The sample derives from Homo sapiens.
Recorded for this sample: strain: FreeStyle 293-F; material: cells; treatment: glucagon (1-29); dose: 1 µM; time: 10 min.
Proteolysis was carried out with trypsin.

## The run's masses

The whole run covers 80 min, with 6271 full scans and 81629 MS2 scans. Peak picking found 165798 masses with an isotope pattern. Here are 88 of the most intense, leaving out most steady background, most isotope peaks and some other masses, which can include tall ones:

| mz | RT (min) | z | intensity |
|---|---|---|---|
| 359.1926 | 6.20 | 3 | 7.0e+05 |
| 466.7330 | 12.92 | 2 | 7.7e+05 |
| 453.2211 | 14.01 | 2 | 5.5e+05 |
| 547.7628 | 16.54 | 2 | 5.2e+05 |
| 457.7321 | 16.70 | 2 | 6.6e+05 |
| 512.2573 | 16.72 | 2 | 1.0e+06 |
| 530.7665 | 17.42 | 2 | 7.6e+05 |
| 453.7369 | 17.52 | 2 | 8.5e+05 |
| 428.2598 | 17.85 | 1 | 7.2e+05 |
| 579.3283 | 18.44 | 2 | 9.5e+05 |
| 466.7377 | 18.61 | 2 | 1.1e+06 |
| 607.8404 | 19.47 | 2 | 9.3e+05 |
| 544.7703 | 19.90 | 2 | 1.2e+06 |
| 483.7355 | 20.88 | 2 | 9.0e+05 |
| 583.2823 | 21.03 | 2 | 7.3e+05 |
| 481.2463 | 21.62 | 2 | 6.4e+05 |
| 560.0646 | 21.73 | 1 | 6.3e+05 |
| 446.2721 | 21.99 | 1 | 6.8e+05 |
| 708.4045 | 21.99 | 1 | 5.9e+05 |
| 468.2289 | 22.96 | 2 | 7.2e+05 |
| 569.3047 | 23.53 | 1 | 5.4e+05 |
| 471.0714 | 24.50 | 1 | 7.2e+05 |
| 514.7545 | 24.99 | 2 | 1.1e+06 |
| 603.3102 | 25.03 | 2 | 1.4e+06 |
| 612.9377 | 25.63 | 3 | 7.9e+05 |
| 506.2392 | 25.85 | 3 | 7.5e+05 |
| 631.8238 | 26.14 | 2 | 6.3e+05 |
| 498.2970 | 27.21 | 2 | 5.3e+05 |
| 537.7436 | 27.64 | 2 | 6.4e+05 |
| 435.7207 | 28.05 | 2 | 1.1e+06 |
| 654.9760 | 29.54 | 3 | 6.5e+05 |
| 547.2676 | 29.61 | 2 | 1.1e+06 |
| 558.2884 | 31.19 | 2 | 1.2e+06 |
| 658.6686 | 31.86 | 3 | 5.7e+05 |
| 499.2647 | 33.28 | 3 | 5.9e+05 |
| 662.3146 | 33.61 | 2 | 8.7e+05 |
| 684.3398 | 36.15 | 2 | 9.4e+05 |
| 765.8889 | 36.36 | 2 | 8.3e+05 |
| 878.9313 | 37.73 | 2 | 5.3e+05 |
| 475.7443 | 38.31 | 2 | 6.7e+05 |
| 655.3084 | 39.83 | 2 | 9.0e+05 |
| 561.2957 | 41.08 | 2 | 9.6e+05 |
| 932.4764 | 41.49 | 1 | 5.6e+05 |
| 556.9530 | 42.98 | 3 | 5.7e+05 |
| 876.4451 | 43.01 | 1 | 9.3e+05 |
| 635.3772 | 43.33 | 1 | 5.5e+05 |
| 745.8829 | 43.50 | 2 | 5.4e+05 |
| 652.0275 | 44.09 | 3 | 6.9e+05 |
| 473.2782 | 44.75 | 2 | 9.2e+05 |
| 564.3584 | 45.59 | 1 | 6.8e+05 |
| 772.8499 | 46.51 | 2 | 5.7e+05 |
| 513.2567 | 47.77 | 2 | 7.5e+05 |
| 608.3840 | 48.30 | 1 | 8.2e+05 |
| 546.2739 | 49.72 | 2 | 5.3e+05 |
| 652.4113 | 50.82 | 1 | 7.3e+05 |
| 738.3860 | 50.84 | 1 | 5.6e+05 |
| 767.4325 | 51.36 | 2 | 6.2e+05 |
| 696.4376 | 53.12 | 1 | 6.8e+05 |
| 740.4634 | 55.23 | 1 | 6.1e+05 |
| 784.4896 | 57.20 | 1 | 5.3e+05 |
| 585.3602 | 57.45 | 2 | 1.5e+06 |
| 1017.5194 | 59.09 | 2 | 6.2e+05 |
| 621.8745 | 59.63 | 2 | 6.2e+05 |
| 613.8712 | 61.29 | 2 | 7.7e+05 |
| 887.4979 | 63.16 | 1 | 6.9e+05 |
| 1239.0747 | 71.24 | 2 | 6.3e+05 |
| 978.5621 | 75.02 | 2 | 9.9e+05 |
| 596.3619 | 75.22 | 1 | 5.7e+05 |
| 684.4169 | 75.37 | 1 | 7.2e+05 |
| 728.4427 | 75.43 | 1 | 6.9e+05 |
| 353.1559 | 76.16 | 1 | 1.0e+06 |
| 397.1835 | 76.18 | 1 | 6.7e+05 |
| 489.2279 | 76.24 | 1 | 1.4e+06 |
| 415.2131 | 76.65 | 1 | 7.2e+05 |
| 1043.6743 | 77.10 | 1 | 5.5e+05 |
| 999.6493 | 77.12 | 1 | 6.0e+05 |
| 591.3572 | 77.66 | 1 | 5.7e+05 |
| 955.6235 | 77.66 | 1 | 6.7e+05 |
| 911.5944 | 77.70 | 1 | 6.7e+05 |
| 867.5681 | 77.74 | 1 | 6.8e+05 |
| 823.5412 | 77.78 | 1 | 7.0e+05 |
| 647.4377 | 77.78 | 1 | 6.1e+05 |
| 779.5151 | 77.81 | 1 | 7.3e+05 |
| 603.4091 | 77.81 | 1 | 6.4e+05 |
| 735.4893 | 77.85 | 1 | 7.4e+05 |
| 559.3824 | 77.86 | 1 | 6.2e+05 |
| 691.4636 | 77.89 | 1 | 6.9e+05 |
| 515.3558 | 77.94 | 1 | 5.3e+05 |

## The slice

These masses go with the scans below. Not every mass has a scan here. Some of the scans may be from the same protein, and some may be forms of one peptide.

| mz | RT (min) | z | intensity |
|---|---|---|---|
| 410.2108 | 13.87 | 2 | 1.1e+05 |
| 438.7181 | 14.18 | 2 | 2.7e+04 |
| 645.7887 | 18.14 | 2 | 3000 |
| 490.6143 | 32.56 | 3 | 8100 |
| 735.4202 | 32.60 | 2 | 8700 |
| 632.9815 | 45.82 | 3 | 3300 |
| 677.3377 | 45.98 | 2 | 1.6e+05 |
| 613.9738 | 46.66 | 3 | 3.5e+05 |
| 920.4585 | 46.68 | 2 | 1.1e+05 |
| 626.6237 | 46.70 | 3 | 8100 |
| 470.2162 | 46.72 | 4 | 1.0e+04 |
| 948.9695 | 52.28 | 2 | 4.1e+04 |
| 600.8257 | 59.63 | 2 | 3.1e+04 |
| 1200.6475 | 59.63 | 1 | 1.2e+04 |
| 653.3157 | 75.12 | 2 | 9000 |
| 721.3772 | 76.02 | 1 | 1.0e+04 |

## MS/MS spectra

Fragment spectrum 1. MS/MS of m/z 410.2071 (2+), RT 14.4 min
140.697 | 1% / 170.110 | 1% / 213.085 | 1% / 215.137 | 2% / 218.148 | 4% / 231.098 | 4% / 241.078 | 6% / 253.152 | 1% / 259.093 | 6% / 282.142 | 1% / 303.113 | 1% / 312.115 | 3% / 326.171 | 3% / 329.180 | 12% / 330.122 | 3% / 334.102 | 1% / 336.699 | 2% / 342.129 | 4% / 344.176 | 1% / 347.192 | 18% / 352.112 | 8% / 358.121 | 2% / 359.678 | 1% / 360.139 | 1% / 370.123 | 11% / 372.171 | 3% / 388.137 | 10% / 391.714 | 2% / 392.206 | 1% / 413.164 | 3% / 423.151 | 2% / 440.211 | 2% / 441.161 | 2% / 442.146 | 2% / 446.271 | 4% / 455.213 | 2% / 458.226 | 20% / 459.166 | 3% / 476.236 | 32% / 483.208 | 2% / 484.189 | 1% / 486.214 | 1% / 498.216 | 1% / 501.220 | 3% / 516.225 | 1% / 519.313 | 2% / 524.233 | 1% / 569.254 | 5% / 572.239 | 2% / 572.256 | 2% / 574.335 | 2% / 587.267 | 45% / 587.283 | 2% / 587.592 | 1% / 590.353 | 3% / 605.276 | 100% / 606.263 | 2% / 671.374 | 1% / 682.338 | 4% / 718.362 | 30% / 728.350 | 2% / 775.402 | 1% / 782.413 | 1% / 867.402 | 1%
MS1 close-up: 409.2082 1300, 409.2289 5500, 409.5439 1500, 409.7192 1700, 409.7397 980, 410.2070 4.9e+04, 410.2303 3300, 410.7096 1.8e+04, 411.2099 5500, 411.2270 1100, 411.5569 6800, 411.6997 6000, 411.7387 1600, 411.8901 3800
Peptide: TLEEEAK
Posterior probability: 0.99
Protein: Myosin-9 (MYH9, P35579)
Fragment annotation:
* 218.148 = y2
* 347.192 = y3
* 476.236 = y4
* 605.276 = y5
* 718.362 = y6
* 359.678 = y6^2
* 215.137 = b2
* 344.176 = b3
* 329.180 = y3-H2O
* 458.226 = y4-H2O
* 587.267 = y5-H2O
* 326.171 = b3-H2O
* 455.213 = b4-H2O
* 231.098 = internal EE-CO
* 241.078 = internal EE-H2O
* 259.093 = internal EE
* 372.171 = internal LEE
* 459.166 = internal EEEA
* 501.220 = internal LEEE

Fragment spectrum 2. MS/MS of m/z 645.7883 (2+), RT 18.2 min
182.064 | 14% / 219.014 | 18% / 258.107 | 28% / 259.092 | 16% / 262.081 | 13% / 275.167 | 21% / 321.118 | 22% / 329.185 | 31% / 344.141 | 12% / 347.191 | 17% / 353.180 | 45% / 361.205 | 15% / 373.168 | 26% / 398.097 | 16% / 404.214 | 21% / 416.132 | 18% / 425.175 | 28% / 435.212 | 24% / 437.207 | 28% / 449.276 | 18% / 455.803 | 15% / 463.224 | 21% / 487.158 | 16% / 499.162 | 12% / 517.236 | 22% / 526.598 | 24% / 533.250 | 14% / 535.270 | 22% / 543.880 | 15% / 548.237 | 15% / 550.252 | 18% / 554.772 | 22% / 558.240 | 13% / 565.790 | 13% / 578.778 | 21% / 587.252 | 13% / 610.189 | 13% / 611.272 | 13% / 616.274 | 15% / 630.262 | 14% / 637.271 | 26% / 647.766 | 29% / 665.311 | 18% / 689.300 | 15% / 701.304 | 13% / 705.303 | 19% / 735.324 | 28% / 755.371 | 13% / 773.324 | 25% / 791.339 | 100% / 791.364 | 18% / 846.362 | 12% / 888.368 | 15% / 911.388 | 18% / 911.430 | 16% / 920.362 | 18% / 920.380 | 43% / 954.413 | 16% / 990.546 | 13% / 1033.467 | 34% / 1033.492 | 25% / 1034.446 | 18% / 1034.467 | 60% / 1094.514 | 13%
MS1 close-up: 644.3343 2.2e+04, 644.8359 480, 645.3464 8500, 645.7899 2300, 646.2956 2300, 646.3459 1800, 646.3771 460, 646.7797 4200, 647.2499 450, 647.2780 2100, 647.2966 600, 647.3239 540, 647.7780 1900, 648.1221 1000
Peptide: EQLEEEE[+57.0215]EAK
Posterior probability: 0.40
Also possible: EQLEEEEE[+57.0215]AK (prob. 0.25)
Protein: Myosin-9 (MYH9, P35579), if the peptide is right
Fragment annotation under the best match:
* 347.191 = y3
* 533.250 = y4
* 791.339 = y6
* 920.380 = y7
* 1033.467 = y8
* 517.236 = y8^2
* 258.107 = b2
* 329.185 = y3-H2O
* 773.324 = y6-H2O
* 353.180 = b3-H2O
* 637.271 = p-NH3^2

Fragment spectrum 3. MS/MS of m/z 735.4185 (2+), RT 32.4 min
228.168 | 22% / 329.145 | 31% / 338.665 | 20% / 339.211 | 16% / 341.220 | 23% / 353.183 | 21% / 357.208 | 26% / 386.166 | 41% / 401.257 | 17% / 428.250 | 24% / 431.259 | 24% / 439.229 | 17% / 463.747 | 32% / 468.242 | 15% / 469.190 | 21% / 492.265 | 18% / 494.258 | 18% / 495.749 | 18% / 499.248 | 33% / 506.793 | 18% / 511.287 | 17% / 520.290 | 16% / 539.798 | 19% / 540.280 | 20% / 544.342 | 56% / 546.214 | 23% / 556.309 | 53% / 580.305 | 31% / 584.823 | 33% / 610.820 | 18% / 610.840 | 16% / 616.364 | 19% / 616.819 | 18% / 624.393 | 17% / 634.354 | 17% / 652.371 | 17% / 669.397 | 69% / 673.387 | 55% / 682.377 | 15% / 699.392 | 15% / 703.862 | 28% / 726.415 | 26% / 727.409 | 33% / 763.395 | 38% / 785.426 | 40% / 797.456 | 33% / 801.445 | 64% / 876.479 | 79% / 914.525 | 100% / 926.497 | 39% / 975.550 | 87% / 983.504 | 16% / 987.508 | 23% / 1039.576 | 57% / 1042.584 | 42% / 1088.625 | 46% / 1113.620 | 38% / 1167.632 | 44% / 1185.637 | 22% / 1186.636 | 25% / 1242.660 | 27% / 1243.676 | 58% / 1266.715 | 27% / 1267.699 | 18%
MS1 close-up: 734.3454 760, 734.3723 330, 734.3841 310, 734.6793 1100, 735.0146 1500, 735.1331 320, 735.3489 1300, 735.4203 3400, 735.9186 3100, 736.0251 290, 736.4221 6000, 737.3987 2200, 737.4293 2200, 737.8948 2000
Peptide: unassigned

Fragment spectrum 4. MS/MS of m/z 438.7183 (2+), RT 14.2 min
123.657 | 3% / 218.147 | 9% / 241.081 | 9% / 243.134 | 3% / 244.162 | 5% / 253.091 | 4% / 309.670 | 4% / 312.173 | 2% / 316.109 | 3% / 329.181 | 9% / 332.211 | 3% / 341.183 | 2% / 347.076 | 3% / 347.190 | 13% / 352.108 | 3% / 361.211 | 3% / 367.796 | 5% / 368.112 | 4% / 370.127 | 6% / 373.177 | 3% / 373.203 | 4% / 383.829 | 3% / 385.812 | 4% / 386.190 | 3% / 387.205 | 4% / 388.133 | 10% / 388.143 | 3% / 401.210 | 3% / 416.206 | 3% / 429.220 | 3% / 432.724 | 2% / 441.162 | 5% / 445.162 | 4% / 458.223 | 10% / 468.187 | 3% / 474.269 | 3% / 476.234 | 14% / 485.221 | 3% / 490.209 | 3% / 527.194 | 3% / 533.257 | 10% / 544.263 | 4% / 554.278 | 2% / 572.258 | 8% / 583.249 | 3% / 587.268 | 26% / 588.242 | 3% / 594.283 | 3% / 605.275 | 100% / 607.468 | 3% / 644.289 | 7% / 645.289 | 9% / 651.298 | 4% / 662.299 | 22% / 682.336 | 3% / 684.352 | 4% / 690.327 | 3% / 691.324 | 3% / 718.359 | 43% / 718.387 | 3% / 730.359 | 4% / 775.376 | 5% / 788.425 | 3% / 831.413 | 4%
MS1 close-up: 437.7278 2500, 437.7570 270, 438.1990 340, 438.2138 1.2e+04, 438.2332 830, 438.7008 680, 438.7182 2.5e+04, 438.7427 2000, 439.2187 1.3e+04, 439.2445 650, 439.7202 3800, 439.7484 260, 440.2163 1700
Relative to scan 1, this peptide measures about 57.02 Da heavier. The peaks in common include that scan's y2, y3, y4, y5 and y6.
Peptide: [+57.0215]-TLEEEAK
Posterior probability: 0.75
Protein: Myosin-9 (MYH9, P35579), if the peptide is right
Fragment annotation:
* 218.147 = y2
* 347.190 = y3
* 476.234 = y4
* 605.275 = y5
* 718.359 = y6
* 401.210 = b3
* 329.181 = y3-H2O
* 458.223 = y4-H2O
* 587.268 = y5-H2O
* 588.242 = y5-NH3
* 244.162 = a2
* 373.203 = a3
* 243.134 = internal LE
* 388.133 = internal EEE

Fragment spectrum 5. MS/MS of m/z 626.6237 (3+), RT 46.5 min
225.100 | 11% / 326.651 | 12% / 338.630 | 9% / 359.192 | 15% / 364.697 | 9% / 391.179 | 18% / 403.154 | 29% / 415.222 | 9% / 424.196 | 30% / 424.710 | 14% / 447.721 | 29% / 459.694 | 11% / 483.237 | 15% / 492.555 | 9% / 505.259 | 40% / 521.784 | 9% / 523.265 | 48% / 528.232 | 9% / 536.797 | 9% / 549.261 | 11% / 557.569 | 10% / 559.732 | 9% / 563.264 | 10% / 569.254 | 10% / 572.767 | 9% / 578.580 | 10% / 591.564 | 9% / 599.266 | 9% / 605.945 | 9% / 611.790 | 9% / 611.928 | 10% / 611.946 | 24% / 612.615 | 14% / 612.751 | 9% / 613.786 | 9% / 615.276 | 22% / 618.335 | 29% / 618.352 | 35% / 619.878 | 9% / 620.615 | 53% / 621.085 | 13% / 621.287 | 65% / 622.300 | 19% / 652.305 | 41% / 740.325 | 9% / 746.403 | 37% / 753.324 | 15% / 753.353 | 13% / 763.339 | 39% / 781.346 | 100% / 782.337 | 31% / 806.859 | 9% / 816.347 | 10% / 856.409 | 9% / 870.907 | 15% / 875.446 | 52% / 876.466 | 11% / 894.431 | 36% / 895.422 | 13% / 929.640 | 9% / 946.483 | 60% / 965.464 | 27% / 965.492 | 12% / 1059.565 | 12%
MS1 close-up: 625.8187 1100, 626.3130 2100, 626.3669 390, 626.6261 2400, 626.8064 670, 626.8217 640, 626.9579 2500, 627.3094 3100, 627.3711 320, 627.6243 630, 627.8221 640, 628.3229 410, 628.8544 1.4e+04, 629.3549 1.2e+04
Peptide: HSQAVEELAEQLEQTK, carrying a calcium ion in place of two protons (+37.947 Da) at an undetermined site
Posterior probability: 0.90
Protein: Myosin-9 (MYH9, P35579)
Fragment annotation:
* 549.261 = y9^2
* 613.786 = y10^2
* 870.907 = y15^2
* 225.100 = b2
* 424.196 = b4
* 523.265 = b5
* 652.305 = b6
* 326.651 = b6^2
* 781.346 = b7
* 391.179 = b7^2
* 894.431 = b8
* 447.721 = b8^2
* 965.464 = b9
* 483.237 = b9^2
* 611.790 = b11^2
* 359.192 = y3-NH3
* 505.259 = b5-H2O
* 763.339 = b7-H2O
* 806.859 = b14-H2O^2
* 753.353 = a7
* 620.615 = p-H2O^3

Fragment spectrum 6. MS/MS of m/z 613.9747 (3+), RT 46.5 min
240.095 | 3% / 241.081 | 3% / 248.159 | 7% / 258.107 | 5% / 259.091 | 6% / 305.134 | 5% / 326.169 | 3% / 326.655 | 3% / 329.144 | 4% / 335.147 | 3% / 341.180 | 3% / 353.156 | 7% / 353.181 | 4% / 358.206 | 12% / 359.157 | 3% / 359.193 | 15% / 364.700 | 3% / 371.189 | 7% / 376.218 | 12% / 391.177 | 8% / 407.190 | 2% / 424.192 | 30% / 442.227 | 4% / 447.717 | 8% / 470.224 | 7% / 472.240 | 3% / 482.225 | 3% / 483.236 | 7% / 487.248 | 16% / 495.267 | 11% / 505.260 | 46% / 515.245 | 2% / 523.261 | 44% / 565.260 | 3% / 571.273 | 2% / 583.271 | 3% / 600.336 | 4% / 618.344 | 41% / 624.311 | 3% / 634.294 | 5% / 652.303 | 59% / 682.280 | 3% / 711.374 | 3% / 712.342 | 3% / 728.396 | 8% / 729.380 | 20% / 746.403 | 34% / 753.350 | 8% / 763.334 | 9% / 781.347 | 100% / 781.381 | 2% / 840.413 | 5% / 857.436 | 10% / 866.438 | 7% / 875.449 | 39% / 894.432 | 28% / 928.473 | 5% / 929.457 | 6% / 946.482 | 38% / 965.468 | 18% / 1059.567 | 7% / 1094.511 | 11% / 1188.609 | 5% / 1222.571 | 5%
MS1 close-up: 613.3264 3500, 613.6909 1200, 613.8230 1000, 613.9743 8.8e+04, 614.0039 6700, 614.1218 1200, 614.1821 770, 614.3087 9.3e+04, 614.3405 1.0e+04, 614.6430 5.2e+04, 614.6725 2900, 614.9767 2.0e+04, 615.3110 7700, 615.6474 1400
Relative to scan 5, this peptide measures about 37.95 Da lighter. Recurring here: that scan's b6, b6^2, b7, b7^2, b8, b8^2, b9 and b9^2.
Peptide: HSQAVEELAEQLEQTK
Posterior probability: 0.99
Protein: Myosin-9 (MYH9, P35579)
Fragment annotation:
* 248.159 = y2
* 376.218 = y3
* 505.260 = y4
* 618.344 = y5
* 746.403 = y6
* 875.449 = y7
* 946.482 = y8
* 1059.567 = y9
* 1188.609 = y10
* 353.156 = b3
* 424.192 = b4
* 523.261 = b5
* 652.303 = b6
* 326.655 = b6^2
* 781.347 = b7
* 391.177 = b7^2
* 894.432 = b8
* 447.717 = b8^2
* 965.468 = b9
* 483.236 = b9^2
* 1094.511 = b10
* 1222.571 = b11
* 358.206 = y3-H2O
* 359.193 = y3-NH3
* 487.248 = y4-H2O
* 600.336 = y5-H2O
* 728.396 = y6-H2O
* 729.380 = y6-NH3
* 364.700 = y6-H2O^2
* 857.436 = y7-H2O
* 928.473 = y8-H2O
* 929.457 = y8-NH3
* 335.147 = b3-H2O
* 634.294 = b6-H2O
* 763.334 = b7-H2O
* 495.267 = a5
* 624.311 = a6
* 753.350 = a7
* 866.438 = a8
* 240.095 = internal EQ-H2O
* 241.081 = internal EE-H2O
* 258.107 = internal EQ
* 259.091 = internal EE
* 329.144 = internal AEQ
* 353.181 = internal EQL-H2O
* 359.157 = internal EQT
* 371.189 = internal EQL
* 442.227 = internal LAEQ
* 472.240 = internal LEQT

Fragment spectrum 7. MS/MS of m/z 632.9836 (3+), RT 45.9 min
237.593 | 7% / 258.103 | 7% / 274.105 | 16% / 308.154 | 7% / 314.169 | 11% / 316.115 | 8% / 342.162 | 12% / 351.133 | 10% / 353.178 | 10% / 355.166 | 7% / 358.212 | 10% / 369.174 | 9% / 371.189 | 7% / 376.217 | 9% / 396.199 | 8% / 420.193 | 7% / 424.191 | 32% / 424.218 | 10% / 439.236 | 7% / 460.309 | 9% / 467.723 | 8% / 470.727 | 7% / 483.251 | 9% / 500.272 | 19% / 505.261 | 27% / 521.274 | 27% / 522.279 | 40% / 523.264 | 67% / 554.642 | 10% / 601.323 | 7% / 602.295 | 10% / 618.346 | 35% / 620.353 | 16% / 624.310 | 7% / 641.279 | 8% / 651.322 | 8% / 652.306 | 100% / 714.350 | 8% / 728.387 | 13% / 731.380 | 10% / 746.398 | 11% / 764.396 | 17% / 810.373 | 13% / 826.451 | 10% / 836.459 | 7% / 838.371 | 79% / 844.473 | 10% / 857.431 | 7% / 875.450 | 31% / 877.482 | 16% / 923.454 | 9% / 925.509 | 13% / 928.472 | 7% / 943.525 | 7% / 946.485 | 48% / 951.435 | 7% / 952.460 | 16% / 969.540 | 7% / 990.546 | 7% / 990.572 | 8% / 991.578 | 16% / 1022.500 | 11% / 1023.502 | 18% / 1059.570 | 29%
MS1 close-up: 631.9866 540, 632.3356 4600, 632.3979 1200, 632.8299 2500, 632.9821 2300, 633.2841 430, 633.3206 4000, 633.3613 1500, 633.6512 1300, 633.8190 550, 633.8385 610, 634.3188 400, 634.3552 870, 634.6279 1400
Compared with scan 6, the neutral mass is about 57.03 Da heavier. The peaks in common include that scan's b6, y3, y4, y5, y6, y7, y8 and y9. Moved by the same mass: that scan's b7 to 838.371, b9 to 1022.500.
Peptide: HSQAVEE[+57.0215]LAEQLEQTK
Posterior probability: 0.70
Protein: Myosin-9 (MYH9, P35579), if the peptide is right
Fragment annotation:
* 376.217 = y3
* 505.261 = y4
* 618.346 = y5
* 746.398 = y6
* 875.450 = y7
* 946.485 = y8
* 1059.570 = y9
* 424.191 = b4
* 523.264 = b5
* 652.306 = b6
* 838.371 = b7
* 1022.500 = b9
* 358.212 = y3-H2O
* 601.323 = y5-NH3
* 728.387 = y6-H2O
* 857.431 = y7-H2O
* 928.472 = y8-H2O
* 467.723 = b8-NH3^2
* 396.199 = a4
* 624.310 = a6
* 810.373 = a7
* 314.169 = internal LAE
* 316.115 = internal EE[+57.0215]

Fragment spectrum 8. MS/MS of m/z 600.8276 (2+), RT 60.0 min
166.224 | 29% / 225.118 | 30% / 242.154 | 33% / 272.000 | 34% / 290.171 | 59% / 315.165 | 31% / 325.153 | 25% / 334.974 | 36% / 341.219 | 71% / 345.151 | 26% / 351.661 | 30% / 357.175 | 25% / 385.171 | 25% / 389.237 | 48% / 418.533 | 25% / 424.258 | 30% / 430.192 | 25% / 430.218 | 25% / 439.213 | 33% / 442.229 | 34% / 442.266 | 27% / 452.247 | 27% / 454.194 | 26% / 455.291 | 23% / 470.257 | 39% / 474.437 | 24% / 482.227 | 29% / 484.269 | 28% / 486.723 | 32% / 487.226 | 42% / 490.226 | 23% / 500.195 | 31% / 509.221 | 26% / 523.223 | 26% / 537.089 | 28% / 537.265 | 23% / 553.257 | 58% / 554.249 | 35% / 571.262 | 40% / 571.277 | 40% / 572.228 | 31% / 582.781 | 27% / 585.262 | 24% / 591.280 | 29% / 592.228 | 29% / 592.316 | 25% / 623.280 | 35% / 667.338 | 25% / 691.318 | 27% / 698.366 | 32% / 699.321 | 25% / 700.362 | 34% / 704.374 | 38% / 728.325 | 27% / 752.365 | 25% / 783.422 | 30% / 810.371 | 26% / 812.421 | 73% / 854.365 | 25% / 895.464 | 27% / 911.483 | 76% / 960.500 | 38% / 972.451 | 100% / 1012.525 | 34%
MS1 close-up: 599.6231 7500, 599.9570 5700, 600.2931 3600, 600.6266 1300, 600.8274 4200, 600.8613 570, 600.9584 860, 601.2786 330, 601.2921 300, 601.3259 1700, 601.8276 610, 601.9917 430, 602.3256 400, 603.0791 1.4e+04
Peptide: LQVELDNVTGL
Posterior probability: 0.99
Protein: Myosin-9 (MYH9, P35579)
Fragment annotation:
* 290.171 = y3
* 389.237 = y4
* 242.154 = b2
* 341.219 = b3
* 470.257 = b4
* 698.366 = b6
* 812.421 = b7
* 911.483 = b8
* 1012.525 = b9
* 452.247 = b4-H2O
* 442.266 = a4
* 592.316 = p-NH3^2
* 315.165 = internal NVT
* 357.175 = internal QVE
* 430.192 = internal DNVT
* 442.229 = internal LDNV

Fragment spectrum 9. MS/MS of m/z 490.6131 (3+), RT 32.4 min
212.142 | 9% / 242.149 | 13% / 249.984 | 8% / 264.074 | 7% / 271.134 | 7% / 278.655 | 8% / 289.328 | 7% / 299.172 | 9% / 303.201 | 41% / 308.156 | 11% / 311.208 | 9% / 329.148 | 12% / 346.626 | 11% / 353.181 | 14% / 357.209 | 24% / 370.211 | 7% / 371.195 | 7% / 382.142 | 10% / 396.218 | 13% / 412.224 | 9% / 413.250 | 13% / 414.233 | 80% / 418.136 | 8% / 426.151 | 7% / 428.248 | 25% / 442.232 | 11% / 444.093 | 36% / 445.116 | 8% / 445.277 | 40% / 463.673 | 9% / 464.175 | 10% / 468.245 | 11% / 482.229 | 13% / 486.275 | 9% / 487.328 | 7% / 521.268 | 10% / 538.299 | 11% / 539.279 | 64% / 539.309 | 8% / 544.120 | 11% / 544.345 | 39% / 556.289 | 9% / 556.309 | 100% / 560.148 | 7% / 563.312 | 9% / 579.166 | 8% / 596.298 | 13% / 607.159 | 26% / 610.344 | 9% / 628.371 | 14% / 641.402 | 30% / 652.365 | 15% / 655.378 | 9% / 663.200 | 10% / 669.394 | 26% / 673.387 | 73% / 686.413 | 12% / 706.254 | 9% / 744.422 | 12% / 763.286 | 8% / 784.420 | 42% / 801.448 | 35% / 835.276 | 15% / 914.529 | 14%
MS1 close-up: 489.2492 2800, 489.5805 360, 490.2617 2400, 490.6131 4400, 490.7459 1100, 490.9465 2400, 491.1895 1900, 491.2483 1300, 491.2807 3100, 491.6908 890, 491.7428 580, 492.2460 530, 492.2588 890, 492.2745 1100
Peptide: KVEAQLQELQVK[+57.0215]
Posterior probability: 0.55
Protein: Myosin-9 (MYH9, P35579), if the peptide is right
Fragment annotation:
* 303.201 = y2
* 544.345 = y4
* 673.387 = y5
* 801.448 = y6
* 914.529 = y7
* 357.209 = b3
* 428.248 = b4
* 556.309 = b5
* 278.655 = b5^2
* 669.394 = b6
* 413.250 = y3-H2O
* 414.233 = y3-NH3
* 655.378 = y5-H2O
* 784.420 = y6-NH3
* 538.299 = b5-H2O
* 539.279 = b5-NH3
* 652.365 = b6-NH3
* 641.402 = a6
* 242.149 = internal QL
* 329.148 = internal EAQ
* 370.211 = internal QLQ
* 442.232 = internal EAQL

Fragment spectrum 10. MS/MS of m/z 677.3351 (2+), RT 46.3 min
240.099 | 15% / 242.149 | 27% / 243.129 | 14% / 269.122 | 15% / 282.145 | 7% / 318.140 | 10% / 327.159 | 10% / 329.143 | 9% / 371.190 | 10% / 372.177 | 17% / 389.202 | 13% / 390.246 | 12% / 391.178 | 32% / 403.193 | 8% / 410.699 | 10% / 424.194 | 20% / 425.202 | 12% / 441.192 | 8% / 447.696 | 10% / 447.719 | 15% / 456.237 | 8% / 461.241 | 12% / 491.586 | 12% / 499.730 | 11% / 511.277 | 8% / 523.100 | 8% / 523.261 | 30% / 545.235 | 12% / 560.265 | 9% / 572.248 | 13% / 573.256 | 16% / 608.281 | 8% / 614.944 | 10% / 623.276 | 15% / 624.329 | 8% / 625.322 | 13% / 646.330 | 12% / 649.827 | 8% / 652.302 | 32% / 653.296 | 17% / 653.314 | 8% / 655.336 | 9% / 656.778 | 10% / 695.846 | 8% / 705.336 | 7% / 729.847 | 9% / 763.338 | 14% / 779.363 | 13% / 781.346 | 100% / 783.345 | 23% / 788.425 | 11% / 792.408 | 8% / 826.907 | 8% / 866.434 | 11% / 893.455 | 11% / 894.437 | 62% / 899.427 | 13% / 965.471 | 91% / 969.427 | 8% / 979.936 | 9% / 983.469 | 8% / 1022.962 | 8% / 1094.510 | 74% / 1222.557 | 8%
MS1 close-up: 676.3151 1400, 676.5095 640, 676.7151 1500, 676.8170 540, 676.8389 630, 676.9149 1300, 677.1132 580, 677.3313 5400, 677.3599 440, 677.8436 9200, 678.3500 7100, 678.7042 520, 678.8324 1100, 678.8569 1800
Compared with scan 6, this peptide measures about 486.25 Da lighter. Shared peaks include scan 6's b5, b6, b7, b7^2, b8, b8^2, b9 and b10. Moved by the same mass: scan 6's y7 to 389.202 (y3 here).
Peptide: HSQAVEELAEQL
Posterior probability: 0.99
Protein: Myosin-9 (MYH9, P35579)
Fragment annotation:
* 389.202 = y3
* 424.194 = b4
* 523.261 = b5
* 652.302 = b6
* 781.346 = b7
* 391.178 = b7^2
* 894.437 = b8
* 447.719 = b8^2
* 965.471 = b9
* 1094.510 = b10
* 242.149 = y2-H2O
* 371.190 = y3-H2O
* 372.177 = y3-NH3
* 318.140 = b6-NH3^2
* 763.338 = b7-H2O
* 866.434 = a8
* 329.143 = internal AEQ

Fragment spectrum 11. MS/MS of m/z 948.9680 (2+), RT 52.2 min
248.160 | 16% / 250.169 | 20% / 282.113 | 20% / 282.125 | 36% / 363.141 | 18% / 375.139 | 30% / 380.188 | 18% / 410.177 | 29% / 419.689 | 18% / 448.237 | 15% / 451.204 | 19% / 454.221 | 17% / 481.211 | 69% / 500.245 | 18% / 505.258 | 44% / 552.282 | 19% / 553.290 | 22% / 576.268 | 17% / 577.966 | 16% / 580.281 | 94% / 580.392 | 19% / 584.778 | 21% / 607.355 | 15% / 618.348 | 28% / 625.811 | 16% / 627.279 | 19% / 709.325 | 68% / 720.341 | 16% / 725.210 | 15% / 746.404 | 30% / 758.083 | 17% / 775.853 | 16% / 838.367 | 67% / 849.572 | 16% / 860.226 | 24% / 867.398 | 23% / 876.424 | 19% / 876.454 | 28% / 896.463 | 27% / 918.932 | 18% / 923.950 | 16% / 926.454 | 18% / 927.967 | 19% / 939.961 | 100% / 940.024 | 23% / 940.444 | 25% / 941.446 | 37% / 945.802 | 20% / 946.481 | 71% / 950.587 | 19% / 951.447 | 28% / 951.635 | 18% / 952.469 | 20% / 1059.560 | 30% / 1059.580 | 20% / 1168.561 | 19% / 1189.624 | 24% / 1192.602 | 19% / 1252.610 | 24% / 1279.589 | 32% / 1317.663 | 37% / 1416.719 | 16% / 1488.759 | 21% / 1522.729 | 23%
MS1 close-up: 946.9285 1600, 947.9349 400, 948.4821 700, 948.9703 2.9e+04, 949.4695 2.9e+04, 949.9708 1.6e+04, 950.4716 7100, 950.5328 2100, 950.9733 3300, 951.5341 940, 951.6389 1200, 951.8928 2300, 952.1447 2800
Peptide: [+57.0215]-HSQAVEELAEQLEQTK
Posterior probability: 0.45
Also possible: H[+57.0215]SQAVEELAEQLEQTK (prob. 0.25)
Protein: Myosin-9 (MYH9, P35579), if the peptide is right
Fragment annotation under the best match:
* 248.160 = y2
* 505.258 = y4
* 618.348 = y5
* 746.404 = y6
* 946.481 = y8
* 1059.560 = y9
* 1317.663 = y11
* 1416.719 = y12
* 410.177 = b3
* 481.211 = b4
* 580.281 = b5
* 709.325 = b6
* 838.367 = b7
* 951.447 = b8
* 576.268 = b10^2
* 1279.589 = b11
* 867.398 = b15-NH3^2
* 939.961 = p-H2O^2
* 940.444 = p-NH3^2

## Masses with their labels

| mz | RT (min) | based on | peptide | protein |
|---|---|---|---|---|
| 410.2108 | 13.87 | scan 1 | TLEEEAK | MYH9 |
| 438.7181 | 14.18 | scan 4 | [+57.0215]-TLEEEAK (uncertain) | MYH9, if the peptide is right |
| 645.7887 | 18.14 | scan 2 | EQLEEEE[+57.0215]EAK (only a guess) | MYH9, if the peptide is right |
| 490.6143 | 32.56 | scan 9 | KVEAQLQELQVK[+57.0215] (uncertain) | MYH9, if the peptide is right |
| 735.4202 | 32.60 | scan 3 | unlabelled | - |
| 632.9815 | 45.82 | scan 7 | HSQAVEE[+57.0215]LAEQLEQTK (uncertain) | MYH9, if the peptide is right |
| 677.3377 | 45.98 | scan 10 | HSQAVEELAEQL | MYH9 |
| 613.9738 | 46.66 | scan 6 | HSQAVEELAEQLEQTK | MYH9 |
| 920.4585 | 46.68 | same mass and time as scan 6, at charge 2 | HSQAVEELAEQLEQTK | MYH9 |
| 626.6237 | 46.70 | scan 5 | HSQAVEELAEQLEQTK + a calcium ion in place of two protons (+37.947 Da) (site open) | MYH9 |
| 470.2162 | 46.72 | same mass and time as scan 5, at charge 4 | HSQAVEELAEQLEQTK with a calcium ion in place of two protons (+37.947 Da); the site is not settled | MYH9 |
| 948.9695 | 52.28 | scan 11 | [+57.0215]-HSQAVEELAEQLEQTK (only a guess) | MYH9, if the peptide is right |
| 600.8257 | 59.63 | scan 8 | LQVELDNVTGL | MYH9 |
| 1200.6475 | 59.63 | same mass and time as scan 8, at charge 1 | LQVELDNVTGL | MYH9 |
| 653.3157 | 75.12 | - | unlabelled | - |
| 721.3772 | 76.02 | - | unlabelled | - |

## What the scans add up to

- Scans 1, 5, 6, 8 and 10: 4 peptides of Myosin-9 (MYH9, P35579). These scans cover residues 1175-1181, 1194-1209 and 1278-1288 of its 1960 residues. Scans 2, 4, 7, 9 and 11 may belong here too.